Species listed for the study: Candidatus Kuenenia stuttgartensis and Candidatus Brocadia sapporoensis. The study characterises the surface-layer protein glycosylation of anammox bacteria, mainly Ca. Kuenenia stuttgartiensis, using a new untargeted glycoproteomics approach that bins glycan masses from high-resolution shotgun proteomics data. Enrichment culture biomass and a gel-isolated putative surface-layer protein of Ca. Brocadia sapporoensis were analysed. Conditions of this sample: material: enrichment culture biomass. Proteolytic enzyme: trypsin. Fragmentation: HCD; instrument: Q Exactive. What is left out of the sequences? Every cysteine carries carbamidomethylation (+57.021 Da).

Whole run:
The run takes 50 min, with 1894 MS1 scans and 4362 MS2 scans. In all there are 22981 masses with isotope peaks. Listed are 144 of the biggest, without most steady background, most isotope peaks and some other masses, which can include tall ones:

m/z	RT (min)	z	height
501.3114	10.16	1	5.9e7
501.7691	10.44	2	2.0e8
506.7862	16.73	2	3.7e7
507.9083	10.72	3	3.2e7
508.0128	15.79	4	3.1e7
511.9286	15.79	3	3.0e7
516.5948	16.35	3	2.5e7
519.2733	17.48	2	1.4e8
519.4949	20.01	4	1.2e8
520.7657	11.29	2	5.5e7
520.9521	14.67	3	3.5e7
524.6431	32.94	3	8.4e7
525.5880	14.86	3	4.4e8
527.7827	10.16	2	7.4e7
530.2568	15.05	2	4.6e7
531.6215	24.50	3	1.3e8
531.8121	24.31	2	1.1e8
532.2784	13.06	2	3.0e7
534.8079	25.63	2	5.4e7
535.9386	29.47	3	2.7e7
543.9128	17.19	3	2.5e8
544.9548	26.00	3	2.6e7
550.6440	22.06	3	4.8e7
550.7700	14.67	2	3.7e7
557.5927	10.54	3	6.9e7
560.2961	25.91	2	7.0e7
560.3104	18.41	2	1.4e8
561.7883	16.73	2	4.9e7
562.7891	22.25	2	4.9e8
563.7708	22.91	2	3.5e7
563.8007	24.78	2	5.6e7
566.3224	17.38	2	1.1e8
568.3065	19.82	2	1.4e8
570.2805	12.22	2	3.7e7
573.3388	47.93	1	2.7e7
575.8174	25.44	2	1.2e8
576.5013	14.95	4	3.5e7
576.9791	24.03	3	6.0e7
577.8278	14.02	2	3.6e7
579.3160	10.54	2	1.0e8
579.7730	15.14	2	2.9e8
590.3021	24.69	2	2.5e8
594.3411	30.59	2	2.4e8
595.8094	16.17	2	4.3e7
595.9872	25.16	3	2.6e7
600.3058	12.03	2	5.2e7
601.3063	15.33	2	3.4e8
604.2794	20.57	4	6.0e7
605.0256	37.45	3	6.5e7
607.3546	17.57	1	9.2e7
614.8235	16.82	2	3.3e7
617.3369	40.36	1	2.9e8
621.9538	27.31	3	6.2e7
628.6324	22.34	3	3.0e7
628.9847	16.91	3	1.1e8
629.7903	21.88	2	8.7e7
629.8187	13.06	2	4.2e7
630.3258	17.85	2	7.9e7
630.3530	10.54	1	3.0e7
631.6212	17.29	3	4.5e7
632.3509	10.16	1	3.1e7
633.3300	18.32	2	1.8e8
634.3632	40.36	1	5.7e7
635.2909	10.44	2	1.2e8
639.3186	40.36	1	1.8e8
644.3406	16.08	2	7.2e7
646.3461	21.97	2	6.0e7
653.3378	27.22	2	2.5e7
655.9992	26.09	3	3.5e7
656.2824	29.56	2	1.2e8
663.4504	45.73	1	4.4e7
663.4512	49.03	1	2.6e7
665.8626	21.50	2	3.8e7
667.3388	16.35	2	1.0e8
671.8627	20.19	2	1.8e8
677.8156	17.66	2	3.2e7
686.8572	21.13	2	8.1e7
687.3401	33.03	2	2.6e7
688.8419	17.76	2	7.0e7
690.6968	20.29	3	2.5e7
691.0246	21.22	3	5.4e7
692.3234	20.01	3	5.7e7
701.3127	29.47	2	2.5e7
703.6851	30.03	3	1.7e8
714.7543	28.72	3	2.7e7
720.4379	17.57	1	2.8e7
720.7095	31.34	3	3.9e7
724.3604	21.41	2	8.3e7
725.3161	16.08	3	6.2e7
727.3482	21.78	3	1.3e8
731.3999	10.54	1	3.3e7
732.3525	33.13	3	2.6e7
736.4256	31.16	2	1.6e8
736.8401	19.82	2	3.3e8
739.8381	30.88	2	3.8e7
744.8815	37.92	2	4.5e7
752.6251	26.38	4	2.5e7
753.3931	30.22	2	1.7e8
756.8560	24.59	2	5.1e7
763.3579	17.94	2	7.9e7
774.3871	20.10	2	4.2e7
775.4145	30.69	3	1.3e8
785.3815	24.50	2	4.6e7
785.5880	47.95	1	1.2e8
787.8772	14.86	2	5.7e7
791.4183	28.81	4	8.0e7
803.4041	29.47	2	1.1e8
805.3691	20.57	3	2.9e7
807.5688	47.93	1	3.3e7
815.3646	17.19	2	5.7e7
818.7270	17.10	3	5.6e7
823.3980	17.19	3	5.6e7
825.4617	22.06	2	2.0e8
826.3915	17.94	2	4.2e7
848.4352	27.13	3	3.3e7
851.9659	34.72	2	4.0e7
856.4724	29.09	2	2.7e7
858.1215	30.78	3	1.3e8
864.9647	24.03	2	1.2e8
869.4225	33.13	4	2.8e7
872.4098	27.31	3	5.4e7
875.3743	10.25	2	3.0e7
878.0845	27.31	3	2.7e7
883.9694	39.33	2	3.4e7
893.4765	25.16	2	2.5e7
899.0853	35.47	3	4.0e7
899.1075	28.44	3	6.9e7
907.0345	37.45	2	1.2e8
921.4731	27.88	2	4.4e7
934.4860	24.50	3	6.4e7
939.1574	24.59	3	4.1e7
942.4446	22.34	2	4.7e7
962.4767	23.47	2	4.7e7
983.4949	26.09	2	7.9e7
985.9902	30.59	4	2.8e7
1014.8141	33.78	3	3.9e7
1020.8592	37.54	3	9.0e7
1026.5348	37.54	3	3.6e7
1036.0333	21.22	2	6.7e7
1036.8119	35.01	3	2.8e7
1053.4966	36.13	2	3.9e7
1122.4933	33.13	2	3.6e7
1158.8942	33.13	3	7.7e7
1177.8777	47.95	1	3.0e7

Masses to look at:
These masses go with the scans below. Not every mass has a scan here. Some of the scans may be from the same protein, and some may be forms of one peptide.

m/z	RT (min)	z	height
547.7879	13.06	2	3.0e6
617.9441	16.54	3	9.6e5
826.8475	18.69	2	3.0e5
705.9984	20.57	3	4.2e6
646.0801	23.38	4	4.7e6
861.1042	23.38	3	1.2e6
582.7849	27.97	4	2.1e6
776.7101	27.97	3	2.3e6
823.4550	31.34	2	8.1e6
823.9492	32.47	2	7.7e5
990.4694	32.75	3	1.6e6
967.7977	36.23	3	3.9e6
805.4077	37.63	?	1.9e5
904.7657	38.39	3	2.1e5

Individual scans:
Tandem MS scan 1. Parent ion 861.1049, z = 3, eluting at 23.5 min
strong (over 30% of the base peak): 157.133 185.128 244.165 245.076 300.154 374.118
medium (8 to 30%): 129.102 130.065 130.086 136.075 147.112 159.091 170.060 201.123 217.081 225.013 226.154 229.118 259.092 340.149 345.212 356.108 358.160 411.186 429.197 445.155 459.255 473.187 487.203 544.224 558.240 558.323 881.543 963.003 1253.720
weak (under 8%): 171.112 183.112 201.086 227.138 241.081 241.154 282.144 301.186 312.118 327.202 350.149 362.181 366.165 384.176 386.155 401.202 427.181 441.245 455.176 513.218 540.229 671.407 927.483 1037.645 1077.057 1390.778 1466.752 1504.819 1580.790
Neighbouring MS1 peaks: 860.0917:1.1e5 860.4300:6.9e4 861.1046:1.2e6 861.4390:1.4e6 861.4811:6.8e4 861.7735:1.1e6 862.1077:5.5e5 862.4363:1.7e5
Plausible peptides:
- ALDEEVAYWNHSERPLIVNTPK (prob. 0.99)
Source protein: Nitrite oxidoreductase subunit A (narG, Q1PZD8, Kuenenia stuttgartiensis)
Explained peaks: 147.112 y1 +K, 244.165 y2 +P, 345.212 y3 +T, 459.255 y4 +N, 558.323 y5 +V, 671.407 y6 +I, 881.543 y8 +PL, 1037.645 y9 +R, 1253.720 y11 +SE, 1390.778 y12 +H, 1504.819 y13 +N, 927.483 y15++ +YW, 963.003 y16++ +A, 1077.057 y18++ +EV, 185.128 b2 +AL, 300.154 b3 +D, 429.197 b4 +E, 558.240 b5 +E, 129.102 y1-H2O, 130.086 y1-NH3, 226.154 y2-H2O, 227.138 y2-NH3, 327.202 y3-H2O, 441.245 y4-H2O, 282.144 b3-H2O, 411.186 b4-H2O, 540.229 b5-H2O, 157.133 a2, 401.202 a4, 171.112 internal-VA, 201.123 internal-LD-CO, 217.081 internal-SE, 229.118 internal-LD, 241.081 internal-EE-H2O, 245.076 internal-DE, 259.092 internal-EE, 340.149 internal-LDE-H2O, 350.149 internal-YW, 356.108 internal-DEE-H2O, 358.160 internal-LDE, 374.118 internal-DEE, 473.187 internal-DEEV, 487.203 internal-LDEE, 136.075 Y immonium, 159.091 W immonium

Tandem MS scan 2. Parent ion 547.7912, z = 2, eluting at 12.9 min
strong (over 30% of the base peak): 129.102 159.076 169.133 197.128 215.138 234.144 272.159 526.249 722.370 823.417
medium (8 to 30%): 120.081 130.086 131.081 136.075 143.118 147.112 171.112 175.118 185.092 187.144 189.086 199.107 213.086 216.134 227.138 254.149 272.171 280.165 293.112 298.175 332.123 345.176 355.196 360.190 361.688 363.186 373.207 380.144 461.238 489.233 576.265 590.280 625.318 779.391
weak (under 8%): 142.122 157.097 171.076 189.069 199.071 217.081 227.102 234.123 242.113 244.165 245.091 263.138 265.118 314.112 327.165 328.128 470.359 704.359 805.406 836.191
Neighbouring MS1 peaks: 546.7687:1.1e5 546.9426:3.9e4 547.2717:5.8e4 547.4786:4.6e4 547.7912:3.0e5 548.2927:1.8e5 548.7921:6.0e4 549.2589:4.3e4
Plausible peptides:
- TGITPVYESK (prob. 0.99)
Source protein: Nitrite oxidoreductase subunit A (narG, Q1PZD8, Kuenenia stuttgartiensis)
Explained peaks: 147.112 y1 +K, 234.144 y2 +S, 363.186 y3 +E, 526.249 y4 +Y, 625.318 y5 +V, 722.370 y6 +P, 361.688 y6++, 823.417 y7 +T, 159.076 b2 +TG, 272.159 b3 +I, 373.207 b4 +T, 129.102 y1-H2O, 130.086 y1-NH3, 216.134 y2-H2O, 345.176 y3-H2O, 704.359 y6-H2O, 805.406 y7-H2O, 254.149 b3-H2O, 355.196 b4-H2O, 131.081 a2, 244.165 a3, 143.118 internal-GI-CO, 169.133 internal-PV-CO, 171.112 internal-GI, 187.144 internal-IT-CO, 189.086 internal-ES-CO, 197.128 internal-PV, 199.071 internal-ES-H2O, 199.107 internal-TP, 215.138 internal-IT, 217.081 internal-ES, 263.138 internal-VY, 265.118 internal-YE-CO, 280.165 internal-TPV-H2O, 293.112 internal-YE, 298.175 internal-TPV, 360.190 internal-PVY, 380.144 internal-YES, 461.238 internal-TPVY, 489.233 internal-PVYE, 576.265 internal-PVYES, 136.075 Y immonium

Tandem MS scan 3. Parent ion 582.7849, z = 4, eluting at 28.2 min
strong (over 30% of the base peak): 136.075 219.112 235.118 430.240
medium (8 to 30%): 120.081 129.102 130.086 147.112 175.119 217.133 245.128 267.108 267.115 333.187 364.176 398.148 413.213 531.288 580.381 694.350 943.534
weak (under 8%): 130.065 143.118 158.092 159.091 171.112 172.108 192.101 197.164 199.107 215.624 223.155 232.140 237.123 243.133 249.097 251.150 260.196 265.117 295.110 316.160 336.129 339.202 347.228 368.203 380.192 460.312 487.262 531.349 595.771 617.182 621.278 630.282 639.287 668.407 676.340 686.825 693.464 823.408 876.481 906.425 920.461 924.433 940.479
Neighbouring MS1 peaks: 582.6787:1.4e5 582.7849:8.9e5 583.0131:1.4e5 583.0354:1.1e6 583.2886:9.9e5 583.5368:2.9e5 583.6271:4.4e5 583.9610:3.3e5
Plausible peptides:
- HPFWEQVHESLPFYTPTGR (prob. 0.70)
- HPFWEQVHESIPFYTPTGR (prob. 0.30)
The I/L forms fit the peaks equally well.
Source protein: Nitrite oxidoreductase subunit A (narG, Q1PZD8, Kuenenia stuttgartiensis)
Explained peaks for the leading candidate: 175.119 y1 +R, 232.140 y2 +G, 333.187 y3 +T, 430.240 y4 +P, 215.624 y4++, 531.288 y5 +T, 694.350 y6 +Y, 235.118 b2 +HP, 924.433 b7, 595.771 b9++ +HE, 639.287 b10++ +S, 158.092 y1-NH3, 316.160 y3-NH3, 413.213 y4-NH3, 676.340 y6-H2O, 823.408 y7-H2O, 920.461 y8-H2O, 364.176 b3-H2O, 906.425 b7-H2O, 630.282 b10-H2O++, 686.825 b11-H2O++, 171.112 internal-TP-CO, 199.107 internal-TP, 217.133 internal-PF-CO, 237.123 internal-YT-CO, 245.128 internal-PF, 249.097 internal-HE-H2O, 265.117 internal-YT, 267.108 internal-HE, 120.081 F immonium, 136.075 Y immonium, 159.091 W immonium
Likely co-fragmented peptide: YMMEHIFQHAISLK, charge 3, m/z 583.29; its peaks: 147.112 y1, 260.196 y2, 295.110 b2, 347.228 y3, 460.312 y4, 531.349 y5, 668.407 y6, 943.534 y8

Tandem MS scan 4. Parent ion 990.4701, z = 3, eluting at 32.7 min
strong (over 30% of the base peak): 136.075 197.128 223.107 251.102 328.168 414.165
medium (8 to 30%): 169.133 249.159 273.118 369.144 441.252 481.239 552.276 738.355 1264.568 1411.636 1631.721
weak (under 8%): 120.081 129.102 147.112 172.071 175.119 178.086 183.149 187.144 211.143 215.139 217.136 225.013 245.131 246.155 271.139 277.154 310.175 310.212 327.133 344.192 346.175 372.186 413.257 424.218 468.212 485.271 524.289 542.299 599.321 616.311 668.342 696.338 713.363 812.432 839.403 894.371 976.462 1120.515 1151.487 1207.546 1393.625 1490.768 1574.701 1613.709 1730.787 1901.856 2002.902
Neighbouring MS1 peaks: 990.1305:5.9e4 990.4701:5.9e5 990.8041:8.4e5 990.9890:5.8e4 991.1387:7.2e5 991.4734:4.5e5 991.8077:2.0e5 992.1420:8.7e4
Plausible peptides:
- SYYLPVMLTGNVGYFGSGSHTWAGNYK (prob. 0.99)
Source protein: Nitrite oxidoreductase subunit A (narG, Q1PZD8, Kuenenia stuttgartiensis)
Explained peaks: 147.112 y1 +K, 310.175 y2 +Y, 424.218 y3 +N, 481.239 y4 +G, 552.276 y5 +A, 738.355 y6 +W, 839.403 y7 +T, 976.462 y8 +H, 1120.515 y10 +GS, 1207.546 y11 +S, 1264.568 y12 +G, 1411.636 y13 +F, 1574.701 y14 +Y, 1631.721 y15 +G, 1730.787 y16 +V, 1901.856 y18 +GN, 2002.902 y19 +T, 251.102 b2 +SY, 414.165 b3 +Y, 129.102 y1-H2O, 1393.625 y13-H2O, 1613.709 y15-H2O, 223.107 a2, 169.133 internal-PV-CO, 172.071 internal-GN, 183.149 internal-LP-CO, 187.144 internal-LT-CO, 197.128 internal-PV, 211.143 internal-LP, 215.139 internal-LT, 217.136 internal-ML-CO, 245.131 internal-ML, 249.159 internal-YL-CO, 271.139 internal-GNV, 273.118 internal-TGN, 277.154 internal-YL, 310.212 internal-LPV, 327.133 internal-YY, 328.168 internal-PVM, 372.186 internal-TGNV, 441.252 internal-LPVM, 542.299 internal-PVMLT, 599.321 internal-PVMLTG, 120.081 F immonium, 136.075 Y immonium

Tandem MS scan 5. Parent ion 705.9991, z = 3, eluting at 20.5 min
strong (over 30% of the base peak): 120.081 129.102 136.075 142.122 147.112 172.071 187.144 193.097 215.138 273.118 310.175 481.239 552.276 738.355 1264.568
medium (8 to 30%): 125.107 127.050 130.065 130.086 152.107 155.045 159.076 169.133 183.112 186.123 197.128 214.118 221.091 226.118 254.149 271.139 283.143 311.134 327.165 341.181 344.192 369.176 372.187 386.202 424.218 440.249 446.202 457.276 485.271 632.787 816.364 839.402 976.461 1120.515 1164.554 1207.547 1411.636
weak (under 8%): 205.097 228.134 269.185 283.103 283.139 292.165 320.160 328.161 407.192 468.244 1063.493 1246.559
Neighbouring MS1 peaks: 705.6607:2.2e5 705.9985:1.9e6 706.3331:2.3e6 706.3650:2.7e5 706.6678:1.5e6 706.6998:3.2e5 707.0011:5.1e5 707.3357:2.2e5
Relative to scan 4, the neutral mass is about 853.41 Da lighter. Recurring here: that scan's y5, y6, y7, y8, y10, y11, y12 and y13.
Plausible peptides:
- LTGNVGYFGSGSHTWAGNYK (prob. 0.99)
Source protein: Nitrite oxidoreductase subunit A (narG, Q1PZD8, Kuenenia stuttgartiensis)
Explained peaks: 147.112 y1 +K, 310.175 y2 +Y, 424.218 y3 +N, 481.239 y4 +G, 552.276 y5 +A, 738.355 y6 +W, 839.402 y7 +T, 976.461 y8 +H, 1063.493 y9 +S, 1120.515 y10 +G, 1207.547 y11 +S, 1264.568 y12 +G, 632.787 y12++, 1411.636 y13 +F, 816.364 y15++ +GY, 215.138 b2 +LT, 386.202 b4 +GN, 485.271 b5 +V, 129.102 y1-H2O, 130.086 y1-NH3, 292.165 y2-H2O, 407.192 y3-NH3, 1246.559 y12-H2O, 197.128 b2-H2O, 254.149 b3-H2O, 369.176 b4-NH3, 468.244 b5-NH3, 187.144 a2, 457.276 a5, 159.076 internal-TG, 172.071 internal-GN, 186.123 internal-NV-CO, 193.097 internal-GY-CO, 205.097 internal-FG, 214.118 internal-NV, 221.091 internal-GY, 271.139 internal-GNV, 273.118 internal-TGN, 320.160 internal-VGY, 328.161 internal-GNVG, 372.187 internal-TGNV, 120.081 F immonium, 136.075 Y immonium

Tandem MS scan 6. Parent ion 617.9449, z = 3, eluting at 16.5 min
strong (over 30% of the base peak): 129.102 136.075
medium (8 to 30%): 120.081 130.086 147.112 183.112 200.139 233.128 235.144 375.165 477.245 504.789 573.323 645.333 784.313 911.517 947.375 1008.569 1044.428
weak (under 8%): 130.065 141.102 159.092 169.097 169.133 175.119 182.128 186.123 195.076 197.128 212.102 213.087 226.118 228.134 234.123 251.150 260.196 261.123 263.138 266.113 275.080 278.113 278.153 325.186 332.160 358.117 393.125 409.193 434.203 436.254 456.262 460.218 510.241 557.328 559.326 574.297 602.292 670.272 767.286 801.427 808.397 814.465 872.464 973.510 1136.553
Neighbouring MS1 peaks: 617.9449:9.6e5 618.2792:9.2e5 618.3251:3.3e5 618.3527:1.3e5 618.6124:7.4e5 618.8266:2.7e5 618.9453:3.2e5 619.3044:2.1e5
Plausible peptides:
- AKYNPAYPYNCTMMK (prob. 0.99)
Source protein: Nitrite oxidoreductase subunit A (narG, Q1PZD8, Kuenenia stuttgartiensis)
Explained peaks: 147.112 y1 +K, 278.153 y2 +M, 409.193 y3 +M, 510.241 y4 +T, 670.272 y5 +C, 784.313 y6 +N, 947.375 y7 +Y, 1044.428 y8 +P, 200.139 b2 +AK, 477.245 b4 +YN, 574.297 b5 +P, 645.333 b6 +A, 808.397 b7 +Y, 129.102 y1-H2O, 130.086 y1-NH3, 261.123 y2-NH3, 767.286 y6-NH3, 182.128 b2-H2O, 183.112 b2-NH3, 460.218 b4-NH3, 141.102 internal-PA-CO, 169.097 internal-PA, 212.102 internal-NP, 275.080 internal-NC, 278.113 internal-YN, 332.160 internal-PAY, 375.165 internal-YNP, 393.125 internal-CTM, 136.075 Y immonium
Likely co-fragmented peptide: YVTAGANPMALK, charge 2, m/z 618.32; its peaks: 260.196 y2, 263.138 b2, 559.326 y5, 801.427 y8, 872.464 y9, 973.510 y10

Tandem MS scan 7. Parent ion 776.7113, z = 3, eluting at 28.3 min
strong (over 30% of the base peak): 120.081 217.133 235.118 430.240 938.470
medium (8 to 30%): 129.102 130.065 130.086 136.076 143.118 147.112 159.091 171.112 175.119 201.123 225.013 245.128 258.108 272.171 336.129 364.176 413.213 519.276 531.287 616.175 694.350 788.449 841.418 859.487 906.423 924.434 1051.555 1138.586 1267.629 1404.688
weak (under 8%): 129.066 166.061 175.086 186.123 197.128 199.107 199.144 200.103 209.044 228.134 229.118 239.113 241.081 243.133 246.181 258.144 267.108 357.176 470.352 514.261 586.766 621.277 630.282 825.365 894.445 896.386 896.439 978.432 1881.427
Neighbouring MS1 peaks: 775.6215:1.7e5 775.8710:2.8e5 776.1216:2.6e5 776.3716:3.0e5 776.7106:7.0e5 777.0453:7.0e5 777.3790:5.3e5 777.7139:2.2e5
Plausible peptides:
- HPFWEQVHESLPFYTPTGR (prob. 0.70)
- HPFWEQVHESIPFYTPTGR (prob. 0.30)
The I/L forms fit the peaks equally well.
Source protein: Nitrite oxidoreductase subunit A (narG, Q1PZD8, Kuenenia stuttgartiensis)
Explained peaks for the leading candidate: 175.119 y1 +R, 430.240 y4 +PTG, 531.287 y5 +T, 694.350 y6 +Y, 841.418 y7 +F, 938.470 y8 +P, 1051.555 y9 +L, 1138.586 y10 +S, 1267.629 y11 +E, 1404.688 y12 +H, 235.118 b2 +HP, 825.365 b6, 924.434 b7 +V, 413.213 y4-NH3, 514.261 y5-NH3, 364.176 b3-H2O, 906.423 b7-H2O, 586.766 b9-H2O++, 630.282 b10-H2O++, 896.439 a7, 171.112 internal-TP-CO, 199.107 internal-TP, 201.123 internal-SL, 217.133 internal-PF-CO, 228.134 internal-QV, 239.113 internal-HE-CO, 245.128 internal-PF, 258.108 internal-EQ, 267.108 internal-HE, 357.176 internal-EQV, 120.081 F immonium, 136.076 Y immonium, 159.091 W immonium

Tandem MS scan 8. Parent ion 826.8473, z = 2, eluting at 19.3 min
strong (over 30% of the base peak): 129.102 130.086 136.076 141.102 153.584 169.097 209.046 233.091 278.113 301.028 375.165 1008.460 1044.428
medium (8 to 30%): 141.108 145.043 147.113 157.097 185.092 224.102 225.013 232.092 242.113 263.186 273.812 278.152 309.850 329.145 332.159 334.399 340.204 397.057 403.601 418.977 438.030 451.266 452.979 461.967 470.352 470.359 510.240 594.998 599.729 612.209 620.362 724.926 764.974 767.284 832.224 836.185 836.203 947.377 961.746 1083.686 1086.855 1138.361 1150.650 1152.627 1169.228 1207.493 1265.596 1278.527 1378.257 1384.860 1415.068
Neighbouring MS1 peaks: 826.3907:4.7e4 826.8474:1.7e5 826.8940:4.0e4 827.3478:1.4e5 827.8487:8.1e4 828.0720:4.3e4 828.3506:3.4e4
Relative to scan 6, the neutral mass is about 199.13 Da lighter. Shared peaks include that scan's y1, y2, y4, y7 and y8. Shifted by that mass: that scan's b4 to 278.113 (b2 here), b5 to 375.165 (b3 here).
Plausible peptides:
- YNPAYPYNCTMMK (prob. 0.99)
Source protein: Nitrite oxidoreductase subunit A (narG, Q1PZD8, Kuenenia stuttgartiensis)
Explained peaks: 147.113 y1 +K, 278.152 y2 +M, 510.240 y4 +TM, 947.377 y7 +YNC, 1044.428 y8 +P, 1207.493 y9 +Y, 1278.527 y10 +A, 278.113 b2 +YN, 375.165 b3 +P, 129.102 y1-H2O, 130.086 y1-NH3, 767.284 y6-NH3, 332.159 internal-PAY, 136.076 Y immonium

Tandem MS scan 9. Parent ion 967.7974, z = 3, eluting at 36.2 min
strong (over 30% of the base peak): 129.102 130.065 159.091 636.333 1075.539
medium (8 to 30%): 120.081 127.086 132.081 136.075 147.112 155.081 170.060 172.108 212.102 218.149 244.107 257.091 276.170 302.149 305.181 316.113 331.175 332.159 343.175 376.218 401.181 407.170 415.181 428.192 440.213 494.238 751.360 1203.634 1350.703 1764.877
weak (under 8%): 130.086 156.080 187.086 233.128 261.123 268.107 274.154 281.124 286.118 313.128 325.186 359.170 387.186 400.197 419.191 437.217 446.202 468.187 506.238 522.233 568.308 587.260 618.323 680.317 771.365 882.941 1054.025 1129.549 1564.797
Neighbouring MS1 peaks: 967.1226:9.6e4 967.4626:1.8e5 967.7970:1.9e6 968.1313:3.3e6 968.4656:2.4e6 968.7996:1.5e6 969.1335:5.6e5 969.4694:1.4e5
Plausible peptides:
- WSGPGFYGWVAEDVFKPNLDPYASAK (prob. 0.99)
Source protein: Nitrite oxidoreductase subunit A (narG, Q1PZD8, Kuenenia stuttgartiensis)
Explained peaks: 147.112 y1 +K, 218.149 y2 +A, 305.181 y3 +S, 376.218 y4 +A, 636.333 y6 +PY, 751.360 y7 +D, 1075.539 y10 +PNL, 1203.634 y11 +K, 1350.703 y12 +F, 1564.797 y14 +DV, 1764.877 y16 +AE, 882.941 y16++, 1054.025 y19++ +GWV, 428.192 b4, 129.102 y1-H2O, 130.086 y1-NH3, 618.323 y6-H2O, 313.128 b3-H2O, 400.197 a4, 127.086 internal-GP-CO, 155.081 internal-GP, 212.102 internal-PN, 233.128 internal-PY-CO, 244.107 internal-GW, 261.123 internal-PY, 276.170 internal-FK, 302.149 internal-PGF, 316.113 internal-AED, 325.186 internal-PNL, 332.159 internal-PYA, 343.175 internal-GWV, 359.170 internal-GPGF, 407.170 internal-YGW, 415.181 internal-VAED, 419.191 internal-PYAS, 440.213 internal-PNLD, 506.238 internal-YGWV, 522.233 internal-PGFYG, 120.081 F immonium, 136.075 Y immonium, 159.091 W immonium

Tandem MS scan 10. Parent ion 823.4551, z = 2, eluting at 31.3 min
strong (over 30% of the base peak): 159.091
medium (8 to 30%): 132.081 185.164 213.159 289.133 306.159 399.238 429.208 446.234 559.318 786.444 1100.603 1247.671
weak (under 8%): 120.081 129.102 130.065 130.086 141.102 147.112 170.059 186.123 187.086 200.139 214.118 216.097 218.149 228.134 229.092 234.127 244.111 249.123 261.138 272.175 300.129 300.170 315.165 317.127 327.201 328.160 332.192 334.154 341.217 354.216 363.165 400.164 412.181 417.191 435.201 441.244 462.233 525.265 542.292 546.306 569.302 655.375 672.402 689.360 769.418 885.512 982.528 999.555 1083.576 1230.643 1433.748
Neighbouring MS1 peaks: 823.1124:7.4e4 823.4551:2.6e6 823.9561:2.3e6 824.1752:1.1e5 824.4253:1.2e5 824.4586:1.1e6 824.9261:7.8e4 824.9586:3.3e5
Plausible peptides:
- VLWFTNVNLINNAK (prob. 0.99)
Source protein: Nitrite oxidoreductase subunit A (narG, Q1PZD8, Kuenenia stuttgartiensis)
Explained peaks: 147.112 y1 +K, 218.149 y2 +A, 332.192 y3 +N, 446.234 y4 +N, 559.318 y5 +I, 672.402 y6 +L, 786.444 y7 +N, 885.512 y8 +V, 999.555 y9 +N, 1100.603 y10 +T, 1247.671 y11 +F, 1433.748 y12 +W, 213.159 b2 +VL, 399.238 b3 +W, 546.306 b4 +F, 129.102 y1-H2O, 130.086 y1-NH3, 200.139 y2-H2O, 315.165 y3-NH3, 429.208 y4-NH3, 542.292 y5-NH3, 655.375 y6-NH3, 769.418 y7-NH3, 982.528 y9-NH3, 1083.576 y10-NH3, 1230.643 y11-NH3, 185.164 a2, 186.123 internal-NV-CO, 214.118 internal-NV, 216.097 internal-TN, 228.134 internal-NL, 229.092 internal-NN, 249.123 internal-FT, 272.175 internal-LW-CO, 300.129 internal-NNA, 300.170 internal-LW, 306.159 internal-WF-CO, 327.201 internal-VNL, 328.160 internal-NVN, 334.154 internal-WF, 341.217 internal-NLI, 363.165 internal-FTN, 417.191 internal-WFT-H2O, 435.201 internal-WFT, 441.244 internal-NVNL, 462.233 internal-FTNV, 120.081 F immonium, 159.091 W immonium

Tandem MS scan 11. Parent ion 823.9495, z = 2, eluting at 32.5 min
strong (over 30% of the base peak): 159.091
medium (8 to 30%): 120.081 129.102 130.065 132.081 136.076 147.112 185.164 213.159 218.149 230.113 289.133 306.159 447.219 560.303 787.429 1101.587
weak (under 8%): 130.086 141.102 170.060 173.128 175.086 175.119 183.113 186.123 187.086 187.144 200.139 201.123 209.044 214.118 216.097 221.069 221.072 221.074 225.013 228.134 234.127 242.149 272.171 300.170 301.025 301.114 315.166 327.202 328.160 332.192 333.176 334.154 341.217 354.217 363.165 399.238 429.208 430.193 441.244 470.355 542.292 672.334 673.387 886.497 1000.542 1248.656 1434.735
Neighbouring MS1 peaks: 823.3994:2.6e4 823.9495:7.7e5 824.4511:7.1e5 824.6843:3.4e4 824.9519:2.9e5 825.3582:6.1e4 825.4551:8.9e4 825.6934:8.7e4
Relative to scan 10, this peptide measures about 0.99 Da heavier. The peaks in common include scan 10's b2, b3, y1 and y2. Moved by the same mass: scan 10's y3 to 333.176, y4 to 447.219, y5 to 560.303, y6 to 673.387, y7 to 787.429.
Plausible peptides:
- VLWFTNVNLINN(deam)AK (prob. 0.60)
- VLWFTNVNLIN(deam)NAK (prob. 0.40)
Localization is not certain.
Source protein: Nitrite oxidoreductase subunit A (narG, Q1PZD8, Kuenenia stuttgartiensis)
Explained peaks for the leading candidate: 147.112 y1 +K, 218.149 y2 +A, 333.176 y3 +N(deam), 447.219 y4 +N, 560.303 y5 +I, 673.387 y6 +L, 787.429 y7 +N, 886.497 y8 +V, 1000.542 y9 +N, 1101.587 y10 +T, 1248.656 y11 +F, 1434.735 y12 +W, 213.159 b2 +VL, 399.238 b3 +W, 129.102 y1-H2O, 130.086 y1-NH3, 200.139 y2-H2O, 201.123 y2-NH3, 315.166 y3-H2O, 429.208 y4-H2O, 430.193 y4-NH3, 542.292 y10-H2O++, 185.164 a2, 186.123 internal-NV-CO, 214.118 internal-NV, 216.097 internal-TN, 228.134 internal-NL, 300.170 internal-LW, 301.114 internal-NN(deam)A, 306.159 internal-WF-CO, 327.202 internal-VNL, 328.160 internal-NVN, 334.154 internal-WF, 341.217 internal-NLI, 363.165 internal-FTN, 441.244 internal-NVNL, 120.081 F immonium, 159.091 W immonium

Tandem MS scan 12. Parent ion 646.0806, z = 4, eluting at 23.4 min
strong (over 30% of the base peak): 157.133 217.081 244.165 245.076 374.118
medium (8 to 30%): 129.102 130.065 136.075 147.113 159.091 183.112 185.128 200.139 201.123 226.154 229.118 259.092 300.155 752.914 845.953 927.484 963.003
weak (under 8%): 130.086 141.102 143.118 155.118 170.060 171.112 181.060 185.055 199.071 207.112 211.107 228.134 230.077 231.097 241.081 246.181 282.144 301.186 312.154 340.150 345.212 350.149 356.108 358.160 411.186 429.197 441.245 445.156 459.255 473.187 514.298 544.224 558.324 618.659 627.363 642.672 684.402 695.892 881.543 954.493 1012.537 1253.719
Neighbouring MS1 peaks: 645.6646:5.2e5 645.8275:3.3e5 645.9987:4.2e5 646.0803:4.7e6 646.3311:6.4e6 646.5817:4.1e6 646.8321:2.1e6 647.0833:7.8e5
Same neutral mass as scan 1, in a different charge state and at about the same time. The peaks in common include that scan's y2, y3, y4, y5, y8, y11, y15++ and y16++.
Plausible peptides:
- ALDEEVAYWNHSERPLIVNTPK (prob. 0.99)
Source protein: Nitrite oxidoreductase subunit A (narG, Q1PZD8, Kuenenia stuttgartiensis)
Explained peaks: 147.113 y1 +K, 244.165 y2 +P, 345.212 y3 +T, 459.255 y4 +N, 558.324 y5 +V, 881.543 y8 +PLI, 1253.719 y11 +SER, 627.363 y11++, 695.892 y12++ +H, 752.914 y13++ +N, 845.953 y14++ +W, 927.484 y15++ +Y, 618.659 y15+++, 963.003 y16++ +A, 1012.537 y17++ +V, 185.128 b2 +AL, 300.155 b3 +D, 429.197 b4 +E, 129.102 y1-H2O, 130.086 y1-NH3, 226.154 y2-H2O, 441.245 y4-H2O, 954.493 y16-NH3++, 282.144 b3-H2O, 411.186 b4-H2O, 157.133 a2, 143.118 internal-VA-CO, 171.112 internal-VA, 199.071 internal-SE-H2O, 201.123 internal-LD-CO, 217.081 internal-SE, 229.118 internal-LD, 231.097 internal-EE-CO, 241.081 internal-EE-H2O, 245.076 internal-DE, 259.092 internal-EE, 340.150 internal-LDE-H2O, 350.149 internal-YW, 356.108 internal-DEE-H2O, 358.160 internal-LDE, 374.118 internal-DEE, 473.187 internal-DEEV, 136.075 Y immonium, 159.091 W immonium

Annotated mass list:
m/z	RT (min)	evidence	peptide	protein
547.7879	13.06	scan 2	TGITPVYESK	narG
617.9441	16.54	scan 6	AKYNPAYPYNCTMMK	narG
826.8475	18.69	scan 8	YNPAYPYNCTMMK	narG
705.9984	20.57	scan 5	LTGNVGYFGSGSHTWAGNYK	narG
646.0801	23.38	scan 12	ALDEEVAYWNHSERPLIVNTPK	narG
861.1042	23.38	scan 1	ALDEEVAYWNHSERPLIVNTPK	narG
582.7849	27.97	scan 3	HPFWEQVHESLPFYTPTGR (I or L uncertain)	narG
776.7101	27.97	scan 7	HPFWEQVHESLPFYTPTGR (I or L uncertain)	narG
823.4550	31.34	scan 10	VLWFTNVNLINNAK	narG
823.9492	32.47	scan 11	VLWFTNVNLINN(deam)AK (site uncertain)	narG
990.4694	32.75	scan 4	SYYLPVMLTGNVGYFGSGSHTWAGNYK	narG
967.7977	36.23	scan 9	WSGPGFYGWVAEDVFKPNLDPYASAK	narG
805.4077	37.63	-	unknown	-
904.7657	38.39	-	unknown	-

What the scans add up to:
- Scans 1, 2, 3, 4, 5, 6, 7, 8, 9, 10, 11 and 12: 9 peptides of Nitrite oxidoreductase subunit A (narG, Q1PZD8, Kuenenia stuttgartiensis). These scans cover residues 541-567, 576-601, 609-630, 648-661, 723-732, 809-827 and 1005-1019 of its 1148 residues.